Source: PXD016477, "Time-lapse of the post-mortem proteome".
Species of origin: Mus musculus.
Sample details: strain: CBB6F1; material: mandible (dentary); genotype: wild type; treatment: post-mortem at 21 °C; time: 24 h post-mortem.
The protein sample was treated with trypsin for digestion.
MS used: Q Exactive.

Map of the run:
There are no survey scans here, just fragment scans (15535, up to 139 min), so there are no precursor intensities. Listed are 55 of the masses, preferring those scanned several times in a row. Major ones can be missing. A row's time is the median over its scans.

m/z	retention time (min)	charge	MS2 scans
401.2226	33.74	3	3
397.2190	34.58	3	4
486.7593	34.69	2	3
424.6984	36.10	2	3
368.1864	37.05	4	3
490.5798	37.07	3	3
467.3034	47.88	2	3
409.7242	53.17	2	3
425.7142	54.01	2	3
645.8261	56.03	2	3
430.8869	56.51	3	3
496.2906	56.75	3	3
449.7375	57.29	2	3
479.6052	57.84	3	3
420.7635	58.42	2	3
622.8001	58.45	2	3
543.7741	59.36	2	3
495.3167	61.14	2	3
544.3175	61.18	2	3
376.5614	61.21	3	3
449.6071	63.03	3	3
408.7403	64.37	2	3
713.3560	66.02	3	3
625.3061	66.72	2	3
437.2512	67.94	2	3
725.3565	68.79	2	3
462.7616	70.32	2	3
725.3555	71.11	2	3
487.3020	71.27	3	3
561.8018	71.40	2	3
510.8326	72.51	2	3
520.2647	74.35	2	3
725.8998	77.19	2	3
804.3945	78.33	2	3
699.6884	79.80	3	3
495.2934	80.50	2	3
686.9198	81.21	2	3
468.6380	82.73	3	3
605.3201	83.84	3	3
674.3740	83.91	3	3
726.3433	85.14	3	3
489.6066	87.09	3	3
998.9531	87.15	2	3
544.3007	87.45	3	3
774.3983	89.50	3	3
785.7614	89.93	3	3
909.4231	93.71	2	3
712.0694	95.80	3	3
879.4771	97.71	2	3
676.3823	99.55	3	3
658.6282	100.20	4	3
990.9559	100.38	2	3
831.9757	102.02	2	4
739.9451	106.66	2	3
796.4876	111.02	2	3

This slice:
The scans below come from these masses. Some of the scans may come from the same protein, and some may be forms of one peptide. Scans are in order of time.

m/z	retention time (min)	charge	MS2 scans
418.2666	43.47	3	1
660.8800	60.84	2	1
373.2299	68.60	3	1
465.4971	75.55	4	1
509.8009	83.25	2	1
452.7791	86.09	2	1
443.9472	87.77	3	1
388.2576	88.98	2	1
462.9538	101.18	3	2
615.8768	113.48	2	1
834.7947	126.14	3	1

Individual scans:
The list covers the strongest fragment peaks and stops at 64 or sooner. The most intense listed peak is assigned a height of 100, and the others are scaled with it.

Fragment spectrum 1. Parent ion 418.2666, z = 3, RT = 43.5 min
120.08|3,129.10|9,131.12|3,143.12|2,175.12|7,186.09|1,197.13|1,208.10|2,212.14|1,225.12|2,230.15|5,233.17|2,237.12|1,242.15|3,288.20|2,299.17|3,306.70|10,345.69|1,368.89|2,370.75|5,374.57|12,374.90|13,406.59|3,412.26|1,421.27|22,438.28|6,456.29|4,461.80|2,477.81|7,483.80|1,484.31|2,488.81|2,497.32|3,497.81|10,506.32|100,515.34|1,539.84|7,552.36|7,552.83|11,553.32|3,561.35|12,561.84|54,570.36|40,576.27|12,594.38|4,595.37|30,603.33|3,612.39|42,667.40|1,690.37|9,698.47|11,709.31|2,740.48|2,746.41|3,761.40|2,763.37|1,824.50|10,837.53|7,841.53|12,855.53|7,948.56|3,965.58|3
Candidates, best first:
  IQGITKPAIRR, probability 99%
Protein: Histone H4 (H4c1, P62806)
Peak labels:
120.08|3 none,129.10|9 none,131.12|3 none,143.12|2 none,175.12|7 y1,186.09|1 internal QG,197.13|1 none,208.10|2 none,212.14|1 internal TK-H2O,225.12|2 b2-NH3,230.15|5 internal TK,233.17|2 none,237.12|1 none,242.15|3 b2,288.20|2 none,299.17|3 b3,306.70|10 y5^2+,345.69|1 none,368.89|2 none,370.75|5 y6^2+,374.57|12 none,374.90|13 none,406.59|3 none,412.26|1 none,421.27|22 y7^2+,438.28|6 internal PAIR,456.29|4 none,461.80|2 none,477.81|7 y8^2+,483.80|1 none,484.31|2 none,488.81|2 none,497.32|3 y9-H2O^2+,497.81|10 y9-NH3^2+,506.32|100 y9^2+,515.34|1 y4,539.84|7 b10^2+,552.36|7 none,552.83|11 none,553.32|3 none,561.35|12 y10-H2O^2+,561.84|54 y10-NH3^2+,570.36|40 y10^2+,576.27|12 none,594.38|4 none,595.37|30 y5-NH3,603.33|3 none,612.39|42 y5,667.40|1 none,690.37|9 none,698.47|11 none,709.31|2 none,740.48|2 none,746.41|3 none,761.40|2 none,763.37|1 none,824.50|10 y7-NH3,837.53|7 none,841.53|12 y7,855.53|7 none,948.56|3 none,965.58|3 none

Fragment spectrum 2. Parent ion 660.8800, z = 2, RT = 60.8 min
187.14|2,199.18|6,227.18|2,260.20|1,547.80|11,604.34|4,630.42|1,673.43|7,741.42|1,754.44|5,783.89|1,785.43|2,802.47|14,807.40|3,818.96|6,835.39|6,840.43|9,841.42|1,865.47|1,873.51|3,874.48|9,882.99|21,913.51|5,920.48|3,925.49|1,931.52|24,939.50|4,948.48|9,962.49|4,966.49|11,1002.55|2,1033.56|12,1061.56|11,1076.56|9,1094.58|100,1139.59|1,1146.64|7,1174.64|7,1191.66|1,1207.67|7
Candidates, best first:
  LIYEETRGVLK, probability 99%
Protein: Histone H4 (H4c1, P62806)
Peak labels:
187.14|2 none,199.18|6 a2,227.18|2 b2,260.20|1 y2,547.80|11 y9^2+,604.34|4 y10^2+,630.42|1 none,673.43|7 y6,741.42|1 none,754.44|5 none,783.89|1 none,785.43|2 none,802.47|14 y7,807.40|3 none,818.96|6 none,835.39|6 none,840.43|9 none,841.42|1 none,865.47|1 none,873.51|3 none,874.48|9 none,882.99|21 none,913.51|5 y8-H2O,920.48|3 none,925.49|1 none,931.52|24 y8,939.50|4 none,948.48|9 none,962.49|4 b8,966.49|11 none,1002.55|2 none,1033.56|12 a9,1061.56|11 b9,1076.56|9 none,1094.58|100 y9,1139.59|1 none,1146.64|7 a10,1174.64|7 b10,1191.66|1 none,1207.67|7 y10

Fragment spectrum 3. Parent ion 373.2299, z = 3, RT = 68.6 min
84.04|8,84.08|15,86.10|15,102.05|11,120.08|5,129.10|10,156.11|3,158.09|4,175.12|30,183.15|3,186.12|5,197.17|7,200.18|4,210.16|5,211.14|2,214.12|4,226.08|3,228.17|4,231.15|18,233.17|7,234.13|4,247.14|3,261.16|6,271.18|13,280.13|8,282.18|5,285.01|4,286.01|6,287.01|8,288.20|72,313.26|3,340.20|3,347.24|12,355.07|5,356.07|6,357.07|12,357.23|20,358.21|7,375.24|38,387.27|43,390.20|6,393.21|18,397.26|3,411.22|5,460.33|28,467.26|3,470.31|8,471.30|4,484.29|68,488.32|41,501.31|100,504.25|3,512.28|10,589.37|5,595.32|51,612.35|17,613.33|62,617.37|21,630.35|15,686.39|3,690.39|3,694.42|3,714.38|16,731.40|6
Candidates, best first:
  KVFLENVIR, probability 99%
Protein: Histone H4 (H4c1, P62806)
Peak labels:
84.04|8 Imm-E-H2O,84.08|15 Imm-K-NH3,86.10|15 Imm-L/I,102.05|11 Imm-E,120.08|5 Imm-F,129.10|10 none,156.11|3 none,158.09|4 y1-NH3,175.12|30 y1,183.15|3 none,186.12|5 internal NV-CO,197.17|7 none,200.18|4 a2,210.16|5 b2-H2O,211.14|2 b2-NH3,214.12|4 internal NV,226.08|3 none,228.17|4 b2,231.15|18 none,233.17|7 internal FL-CO,234.13|4 none,247.14|3 internal VF,261.16|6 internal FL,271.18|13 y2-NH3,280.13|8 none,282.18|5 none,285.01|4 none,286.01|6 none,287.01|8 none,288.20|72 y2,313.26|3 none,340.20|3 none,347.24|12 a3,355.07|5 none,356.07|6 none,357.07|12 none,357.23|20 b3-H2O,358.21|7 none,375.24|38 b3,387.27|43 y3,390.20|6 internal FLE,393.21|18 none,397.26|3 none,411.22|5 none,460.33|28 a4,467.26|3 none,470.31|8 b4-H2O,471.30|4 b4-NH3,484.29|68 y4-NH3,488.32|41 b4,501.31|100 y4,504.25|3 internal FLEN,512.28|10 none,589.37|5 a5,595.32|51 none,612.35|17 y5-H2O,613.33|62 y5-NH3,617.37|21 b5,630.35|15 y5,686.39|3 none,690.39|3 none,694.42|3 none,714.38|16 b6-NH3,731.40|6 none

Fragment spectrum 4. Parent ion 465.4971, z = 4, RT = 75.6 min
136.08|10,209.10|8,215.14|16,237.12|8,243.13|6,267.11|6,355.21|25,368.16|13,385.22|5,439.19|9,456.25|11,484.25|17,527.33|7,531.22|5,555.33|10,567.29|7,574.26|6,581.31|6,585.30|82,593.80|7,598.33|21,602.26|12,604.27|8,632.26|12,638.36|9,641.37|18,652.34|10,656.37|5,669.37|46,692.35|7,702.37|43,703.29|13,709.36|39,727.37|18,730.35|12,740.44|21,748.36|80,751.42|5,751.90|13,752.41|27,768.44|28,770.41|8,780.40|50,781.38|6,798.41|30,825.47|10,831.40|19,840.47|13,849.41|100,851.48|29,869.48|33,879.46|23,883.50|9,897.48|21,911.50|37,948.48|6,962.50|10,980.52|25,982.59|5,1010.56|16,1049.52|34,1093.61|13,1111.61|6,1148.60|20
Candidates, best first:
  LENVIRDAVTYTEHAK, probability 99%
Protein: Histone H4 (H4c1, P62806)
Peak labels:
136.08|10 Imm-Y,209.10|8 internal HA,215.14|16 a2,237.12|8 none,243.13|6 b2,267.11|6 internal EH,355.21|25 y3,368.16|13 internal TEH,385.22|5 internal IRD,439.19|9 internal TEHA,456.25|11 internal IRDA,484.25|17 y4,527.33|7 none,531.22|5 internal YTEH,555.33|10 none,567.29|7 y5-H2O,574.26|6 none,581.31|6 none,585.30|82 y5,593.80|7 none,598.33|21 none,602.26|12 none,604.27|8 none,632.26|12 none,638.36|9 none,641.37|18 none,652.34|10 none,656.37|5 none,669.37|46 none,692.35|7 none,702.37|43 y12^2+,703.29|13 none,709.36|39 none,727.37|18 none,730.35|12 y6-H2O,740.44|21 none,748.36|80 y6,751.42|5 none,751.90|13 y13^2+,752.41|27 none,768.44|28 none,770.41|8 none,780.40|50 none,781.38|6 none,798.41|30 none,825.47|10 none,831.40|19 y7-H2O,840.47|13 none,849.41|100 y7,851.48|29 none,869.48|33 none,879.46|23 none,883.50|9 a8,897.48|21 none,911.50|37 b8,948.48|6 y8,962.50|10 none,980.52|25 none,982.59|5 none,1010.56|16 b9,1049.52|34 none,1093.61|13 b10-H2O,1111.61|6 b10,1148.60|20 none

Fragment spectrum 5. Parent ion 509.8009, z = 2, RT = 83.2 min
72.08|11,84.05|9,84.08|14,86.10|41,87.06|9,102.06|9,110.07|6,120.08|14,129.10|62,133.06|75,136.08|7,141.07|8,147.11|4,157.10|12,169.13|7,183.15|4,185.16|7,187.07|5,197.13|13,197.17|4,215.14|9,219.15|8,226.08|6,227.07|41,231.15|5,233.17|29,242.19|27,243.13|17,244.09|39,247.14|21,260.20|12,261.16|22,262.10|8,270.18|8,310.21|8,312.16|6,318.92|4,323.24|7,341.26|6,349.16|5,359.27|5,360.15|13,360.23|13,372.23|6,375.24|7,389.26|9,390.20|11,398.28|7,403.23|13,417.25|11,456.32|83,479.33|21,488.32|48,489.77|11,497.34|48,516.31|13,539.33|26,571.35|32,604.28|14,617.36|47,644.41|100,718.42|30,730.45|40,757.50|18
Candidates, best first:
  GVLKVFLEN, probability 99%
Protein: Histone H4 (H4c1, P62806)
Peak labels:
72.08|11 Imm-V,84.05|9 none,84.08|14 Imm-K-NH3,86.10|41 Imm-L/I,87.06|9 Imm-N,102.06|9 Imm-E,110.07|6 none,120.08|14 Imm-F,129.10|62 a2,133.06|75 y1,136.08|7 none,141.07|8 none,147.11|4 none,157.10|12 b2,169.13|7 none,183.15|4 none,185.16|7 none,187.07|5 none,197.13|13 none,197.17|4 none,215.14|9 none,219.15|8 none,226.08|6 none,227.07|41 none,231.15|5 none,233.17|29 none,242.19|27 a3,243.13|17 none,244.09|39 y2-H2O,247.14|21 none,260.20|12 none,261.16|22 none,262.10|8 y2,270.18|8 b3,310.21|8 none,312.16|6 none,318.92|4 none,323.24|7 none,341.26|6 internal VLK,349.16|5 none,359.27|5 none,360.15|13 none,360.23|13 internal VFL,372.23|6 none,375.24|7 internal KVF,389.26|9 none,390.20|11 internal FLE,398.28|7 b4,403.23|13 none,417.25|11 none,456.32|83 none,479.33|21 b5-H2O,488.32|48 internal LKVF,489.77|11 none,497.34|48 b5,516.31|13 none,539.33|26 none,571.35|32 none,604.28|14 none,617.36|47 none,644.41|100 b6,718.42|30 none,730.45|40 none,757.50|18 b7

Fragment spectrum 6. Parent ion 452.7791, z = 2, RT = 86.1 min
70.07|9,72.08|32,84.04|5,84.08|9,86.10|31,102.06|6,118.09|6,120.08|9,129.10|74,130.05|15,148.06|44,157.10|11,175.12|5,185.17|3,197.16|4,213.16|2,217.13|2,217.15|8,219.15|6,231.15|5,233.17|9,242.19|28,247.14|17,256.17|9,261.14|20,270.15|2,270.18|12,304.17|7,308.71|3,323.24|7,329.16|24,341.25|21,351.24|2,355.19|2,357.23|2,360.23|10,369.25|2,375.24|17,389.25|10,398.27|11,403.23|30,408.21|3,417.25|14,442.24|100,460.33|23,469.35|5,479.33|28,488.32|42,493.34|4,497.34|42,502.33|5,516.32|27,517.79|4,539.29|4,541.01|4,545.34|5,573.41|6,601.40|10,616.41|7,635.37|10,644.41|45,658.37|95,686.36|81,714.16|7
Relative to scan 5, this peptide measures about 114.04 Da lighter. Shared peaks include scan 5's b2, b3, b4, b5 and b6. Shifted by that mass: that scan's y2 to 148.06 (y1 here).
Candidates, best first:
  GVLKVFLE, probability 98%
Protein: Histone H4 (H4c1, P62806)
Peak labels:
70.07|9 none,72.08|32 Imm-V,84.04|5 Imm-E-H2O,84.08|9 Imm-K-NH3,86.10|31 Imm-L/I,102.06|6 Imm-E,118.09|6 none,120.08|9 Imm-F,129.10|74 a2,130.05|15 y1-H2O,148.06|44 y1,157.10|11 b2,175.12|5 none,185.17|3 none,197.16|4 none,213.16|2 none,217.13|2 none,217.15|8 none,219.15|6 none,231.15|5 none,233.17|9 none,242.19|28 a3,247.14|17 none,256.17|9 none,261.14|20 y2,270.15|2 none,270.18|12 b3,304.17|7 none,308.71|3 none,323.24|7 none,329.16|24 none,341.25|21 internal VLK,351.24|2 none,355.19|2 none,357.23|2 none,360.23|10 internal VFL,369.25|2 none,375.24|17 internal KVF,389.25|10 none,398.27|11 b4,403.23|30 none,408.21|3 y3,417.25|14 none,442.24|100 none,460.33|23 none,469.35|5 a5,479.33|28 b5-H2O,488.32|42 internal LKVF,493.34|4 none,497.34|42 b5,502.33|5 none,516.32|27 none,517.79|4 none,539.29|4 none,541.01|4 none,545.34|5 none,573.41|6 none,601.40|10 none,616.41|7 a6,635.37|10 y5,644.41|45 b6,658.37|95 none,686.36|81 none,714.16|7 none

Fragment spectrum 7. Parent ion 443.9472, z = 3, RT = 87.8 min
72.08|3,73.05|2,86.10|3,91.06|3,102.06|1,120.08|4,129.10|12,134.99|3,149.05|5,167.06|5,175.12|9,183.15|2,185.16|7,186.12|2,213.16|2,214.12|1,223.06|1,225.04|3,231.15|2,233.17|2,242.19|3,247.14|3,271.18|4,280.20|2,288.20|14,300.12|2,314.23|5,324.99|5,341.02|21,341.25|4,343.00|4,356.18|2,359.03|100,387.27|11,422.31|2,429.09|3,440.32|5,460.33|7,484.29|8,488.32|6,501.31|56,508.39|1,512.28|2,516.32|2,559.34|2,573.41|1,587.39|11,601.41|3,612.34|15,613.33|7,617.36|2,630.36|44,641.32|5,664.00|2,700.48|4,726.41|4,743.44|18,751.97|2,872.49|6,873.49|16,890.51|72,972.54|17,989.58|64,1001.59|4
Compared with scan 3, the neutral mass is about 212.15 Da heavier. Shared peaks include scan 3's y1, y2, y3, y4 and y5. Moved by the same mass: scan 3's b2 to 440.32 (b4 here), b3 to 587.39 (b5 here), b4 to 700.48 (b6 here).
Candidates, best first:
  VLKVFLENVIR, probability 99%
Protein: Histone H4 (H4c1, P62806)
Peak labels:
72.08|3 Imm-V,73.05|2 none,86.10|3 Imm-L/I,91.06|3 none,102.06|1 Imm-E,120.08|4 Imm-F,129.10|12 none,134.99|3 none,149.05|5 none,167.06|5 none,175.12|9 y1,183.15|2 none,185.16|7 a2,186.12|2 internal NV-CO,213.16|2 b2,214.12|1 internal NV,223.06|1 none,225.04|3 none,231.15|2 none,233.17|2 none,242.19|3 internal LK,247.14|3 internal VF,271.18|4 y2-NH3,280.20|2 none,288.20|14 y2,300.12|2 none,314.23|5 none,324.99|5 none,341.02|21 none,341.25|4 b3,343.00|4 none,356.18|2 none,359.03|100 none,387.27|11 y3,422.31|2 b4-H2O,429.09|3 none,440.32|5 b4,460.33|7 none,484.29|8 y4-NH3,488.32|6 internal LKVF,501.31|56 y4,508.39|1 none,512.28|2 none,516.32|2 none,559.34|2 y9^2+,573.41|1 none,587.39|11 b5,601.41|3 none,612.34|15 y5-H2O,613.33|7 y5-NH3,617.36|2 none,630.36|44 y5,641.32|5 none,664.00|2 none,700.48|4 b6,726.41|4 y6-NH3,743.44|18 y6,751.97|2 none,872.49|6 y7-H2O,873.49|16 none,890.51|72 y7,972.54|17 y8-NH3,989.58|64 y8,1001.59|4 none

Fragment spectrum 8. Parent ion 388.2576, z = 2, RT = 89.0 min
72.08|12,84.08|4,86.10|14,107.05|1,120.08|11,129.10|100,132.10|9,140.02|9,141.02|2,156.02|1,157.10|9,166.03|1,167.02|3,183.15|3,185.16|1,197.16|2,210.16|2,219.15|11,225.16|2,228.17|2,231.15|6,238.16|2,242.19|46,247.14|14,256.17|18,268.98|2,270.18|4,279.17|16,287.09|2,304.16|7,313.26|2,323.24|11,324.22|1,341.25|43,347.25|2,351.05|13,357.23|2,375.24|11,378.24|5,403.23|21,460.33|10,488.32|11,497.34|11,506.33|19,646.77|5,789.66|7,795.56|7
Against scan 6, the neutral mass is about 129.04 Da lighter. The peaks in common include that scan's b2, b3 and b5. Shifted by that mass: that scan's y2 to 132.10 (y1 here), y3 to 279.17 (y2 here), y5 to 506.33 (y4 here).
Candidates, best first:
  GVLKVFL, probability 95%
Protein: Histone H4 (H4c1, P62806)
Peak labels:
72.08|12 Imm-V,84.08|4 Imm-K-NH3,86.10|14 Imm-L/I,107.05|1 none,120.08|11 Imm-F,129.10|100 a2,132.10|9 y1,140.02|9 none,141.02|2 none,156.02|1 none,157.10|9 b2,166.03|1 none,167.02|3 none,183.15|3 none,185.16|1 none,197.16|2 none,210.16|2 none,219.15|11 internal VF-CO,225.16|2 none,228.17|2 internal KV,231.15|6 none,238.16|2 none,242.19|46 a3,247.14|14 internal VF,256.17|18 none,268.98|2 none,270.18|4 b3,279.17|16 y2,287.09|2 none,304.16|7 none,313.26|2 none,323.24|11 none,324.22|1 none,341.25|43 internal VLK,347.25|2 none,351.05|13 none,357.23|2 none,375.24|11 internal KVF,378.24|5 y3,403.23|21 none,460.33|10 none,488.32|11 y4-H2O,497.34|11 b5,506.33|19 y4,646.77|5 none,789.66|7 none,795.56|7 none

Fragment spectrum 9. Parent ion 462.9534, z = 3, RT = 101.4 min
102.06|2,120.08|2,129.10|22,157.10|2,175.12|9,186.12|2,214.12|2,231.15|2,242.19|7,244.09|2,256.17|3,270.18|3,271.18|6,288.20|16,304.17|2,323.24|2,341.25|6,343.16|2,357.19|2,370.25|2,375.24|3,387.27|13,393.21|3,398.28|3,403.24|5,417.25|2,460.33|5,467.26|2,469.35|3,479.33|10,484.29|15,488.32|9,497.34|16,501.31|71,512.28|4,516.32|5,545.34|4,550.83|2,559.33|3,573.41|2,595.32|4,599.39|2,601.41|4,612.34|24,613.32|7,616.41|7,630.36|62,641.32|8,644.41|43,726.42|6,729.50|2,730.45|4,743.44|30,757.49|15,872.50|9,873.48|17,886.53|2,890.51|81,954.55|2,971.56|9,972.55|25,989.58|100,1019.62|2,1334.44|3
Compared with scan 7, this peptide measures about 57.02 Da heavier. Shared peaks include that scan's y1, y2, y3, y4, y5, y6, y7 and y8. Moved by the same mass: scan 7's b2 to 270.18 (b3 here), b3 to 398.28 (b4 here), b4 to 497.34 (b5 here), b5 to 644.41 (b6 here), b6 to 757.49 (b7 here).
Candidates, best first:
  GVLKVFLENVIR, probability 99%
Protein: Histone H4 (H4c1, P62806)
Peak labels:
102.06|2 Imm-E,120.08|2 Imm-F,129.10|22 a2,157.10|2 b2,175.12|9 y1,186.12|2 internal NV-CO,214.12|2 internal NV,231.15|2 none,242.19|7 a3,244.09|2 internal EN,256.17|3 none,270.18|3 b3,271.18|6 y2-NH3,288.20|16 y2,304.17|2 none,323.24|2 none,341.25|6 internal VLK,343.16|2 internal ENV,357.19|2 none,370.25|2 y3-NH3,375.24|3 internal KVF,387.27|13 y3,393.21|3 none,398.28|3 b4,403.24|5 none,417.25|2 none,460.33|5 none,467.26|2 none,469.35|3 a5,479.33|10 b5-H2O,484.29|15 y4-NH3,488.32|9 internal LKVF,497.34|16 b5,501.31|71 y4,512.28|4 none,516.32|5 none,545.34|4 none,550.83|2 y9-NH3^2+,559.33|3 none,573.41|2 none,595.32|4 none,599.39|2 none,601.41|4 none,612.34|24 y5-H2O,613.32|7 none,616.41|7 a6,630.36|62 y5,641.32|8 none,644.41|43 b6,726.42|6 y6-NH3,729.50|2 a7,730.45|4 none,743.44|30 y6,757.49|15 b7,872.50|9 y7-H2O,873.48|17 y7-NH3,886.53|2 b8,890.51|81 y7,954.55|2 none,971.56|9 y8-H2O,972.55|25 y8-NH3,989.58|100 y8,1019.62|2 none,1334.44|3 none

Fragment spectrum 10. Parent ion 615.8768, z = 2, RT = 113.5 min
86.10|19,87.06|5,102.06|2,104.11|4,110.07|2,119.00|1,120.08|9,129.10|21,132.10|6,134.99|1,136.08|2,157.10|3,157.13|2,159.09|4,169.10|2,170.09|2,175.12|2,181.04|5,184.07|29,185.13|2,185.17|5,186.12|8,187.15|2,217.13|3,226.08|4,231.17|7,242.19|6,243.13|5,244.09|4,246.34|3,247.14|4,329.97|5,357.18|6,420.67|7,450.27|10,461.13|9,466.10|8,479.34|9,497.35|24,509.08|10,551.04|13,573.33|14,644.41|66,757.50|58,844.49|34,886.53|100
Relative to scan 9, the neutral mass is about 156.10 Da lighter. Recurring here: scan 9's b2, b5, b6, b7 and b8. Moved by the same mass: that scan's y2 to 132.10 (y1 here), y3 to 231.17 (y2 here).
Candidates, best first:
  GVLKVFLENVI, probability 99%
Protein: Histone H4 (H4c1, P62806)
Peak labels:
86.10|19 Imm-L/I,87.06|5 Imm-N,102.06|2 Imm-E,104.11|4 none,110.07|2 none,119.00|1 none,120.08|9 Imm-F,129.10|21 a2,132.10|6 y1,134.99|1 none,136.08|2 none,157.10|3 b2,157.13|2 none,159.09|4 none,169.10|2 none,170.09|2 none,175.12|2 none,181.04|5 none,184.07|29 none,185.13|2 none,185.17|5 none,186.12|8 none,187.15|2 none,217.13|3 none,226.08|4 internal EN-H2O,231.17|7 y2,242.19|6 a3,243.13|5 internal LE,244.09|4 internal EN,246.34|3 none,247.14|4 internal VF,329.97|5 none,357.18|6 internal LEN,420.67|7 none,450.27|10 none,461.13|9 none,466.10|8 none,479.34|9 b5-H2O,497.35|24 b5,509.08|10 none,551.04|13 none,573.33|14 none,644.41|66 b6,757.50|58 b7,844.49|34 none,886.53|100 b8

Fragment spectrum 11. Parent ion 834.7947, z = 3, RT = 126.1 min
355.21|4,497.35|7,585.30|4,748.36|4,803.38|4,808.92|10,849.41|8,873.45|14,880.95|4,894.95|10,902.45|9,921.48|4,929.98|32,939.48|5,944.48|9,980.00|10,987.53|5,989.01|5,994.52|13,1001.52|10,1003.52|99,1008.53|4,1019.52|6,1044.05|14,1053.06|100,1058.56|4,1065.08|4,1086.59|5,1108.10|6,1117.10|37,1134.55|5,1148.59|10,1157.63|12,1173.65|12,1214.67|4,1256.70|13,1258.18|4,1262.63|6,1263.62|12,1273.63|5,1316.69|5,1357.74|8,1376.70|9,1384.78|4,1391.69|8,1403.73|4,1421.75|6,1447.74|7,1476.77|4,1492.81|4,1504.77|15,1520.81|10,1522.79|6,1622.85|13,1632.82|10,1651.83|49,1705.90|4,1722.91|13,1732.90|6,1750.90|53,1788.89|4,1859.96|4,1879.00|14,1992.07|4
Compared with scan 4, the neutral mass is about 643.40 Da heavier. Recurring here: that scan's y3, y5, y6 and y7.
Candidates, best first:
  GVLKVFLENVIRDAVTYTEHAK, probability 99%
Protein: Histone H4 (H4c1, P62806)
Peak labels:
355.21|4 y3,497.35|7 b5,585.30|4 y5,748.36|4 y6,803.38|4 none,808.92|10 y14^2+,849.41|8 y7,873.45|14 y15^2+,880.95|4 none,894.95|10 none,902.45|9 none,921.48|4 y16-NH3^2+,929.98|32 y16^2+,939.48|5 none,944.48|9 none,980.00|10 none,987.53|5 none,989.01|5 none,994.52|13 y17-H2O^2+,1001.52|10 none,1003.52|99 y17^2+,1008.53|4 none,1019.52|6 y9,1044.05|14 y18-H2O^2+,1053.06|100 y18^2+,1058.56|4 none,1065.08|4 none,1086.59|5 none,1108.10|6 y19-H2O^2+,1117.10|37 y19^2+,1134.55|5 y10,1148.59|10 none,1157.63|12 none,1173.65|12 y20^2+,1214.67|4 y21-NH3^2+,1256.70|13 none,1258.18|4 none,1262.63|6 none,1263.62|12 none,1273.63|5 y11-NH3,1316.69|5 none,1357.74|8 none,1376.70|9 none,1384.78|4 none,1391.69|8 none,1403.73|4 y12,1421.75|6 none,1447.74|7 none,1476.77|4 none,1492.81|4 none,1504.77|15 none,1520.81|10 none,1522.79|6 none,1622.85|13 none,1632.82|10 none,1651.83|49 none,1705.90|4 none,1722.91|13 none,1732.90|6 none,1750.90|53 none,1788.89|4 none,1859.96|4 none,1879.00|14 none,1992.07|4 none

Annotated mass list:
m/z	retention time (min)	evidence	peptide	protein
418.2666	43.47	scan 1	IQGITKPAIRR	H4c1
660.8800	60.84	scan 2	LIYEETRGVLK	H4c1
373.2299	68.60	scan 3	KVFLENVIR	H4c1
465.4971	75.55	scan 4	LENVIRDAVTYTEHAK	H4c1
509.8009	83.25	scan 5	GVLKVFLEN	H4c1
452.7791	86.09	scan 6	GVLKVFLE	H4c1
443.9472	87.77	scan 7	VLKVFLENVIR	H4c1
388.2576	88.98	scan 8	GVLKVFL	H4c1
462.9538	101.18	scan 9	GVLKVFLENVIR	H4c1
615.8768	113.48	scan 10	GVLKVFLENVI	H4c1
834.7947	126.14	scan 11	GVLKVFLENVIRDAVTYTEHAK	H4c1

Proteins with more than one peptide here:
- Scans 1, 2, 3, 4, 5, 6, 7, 8, 9, 10 and 11: 11 peptides of Histone H4 (H4c1, P62806). These scans cover residues 27-37 and 50-78 of its 103 residues.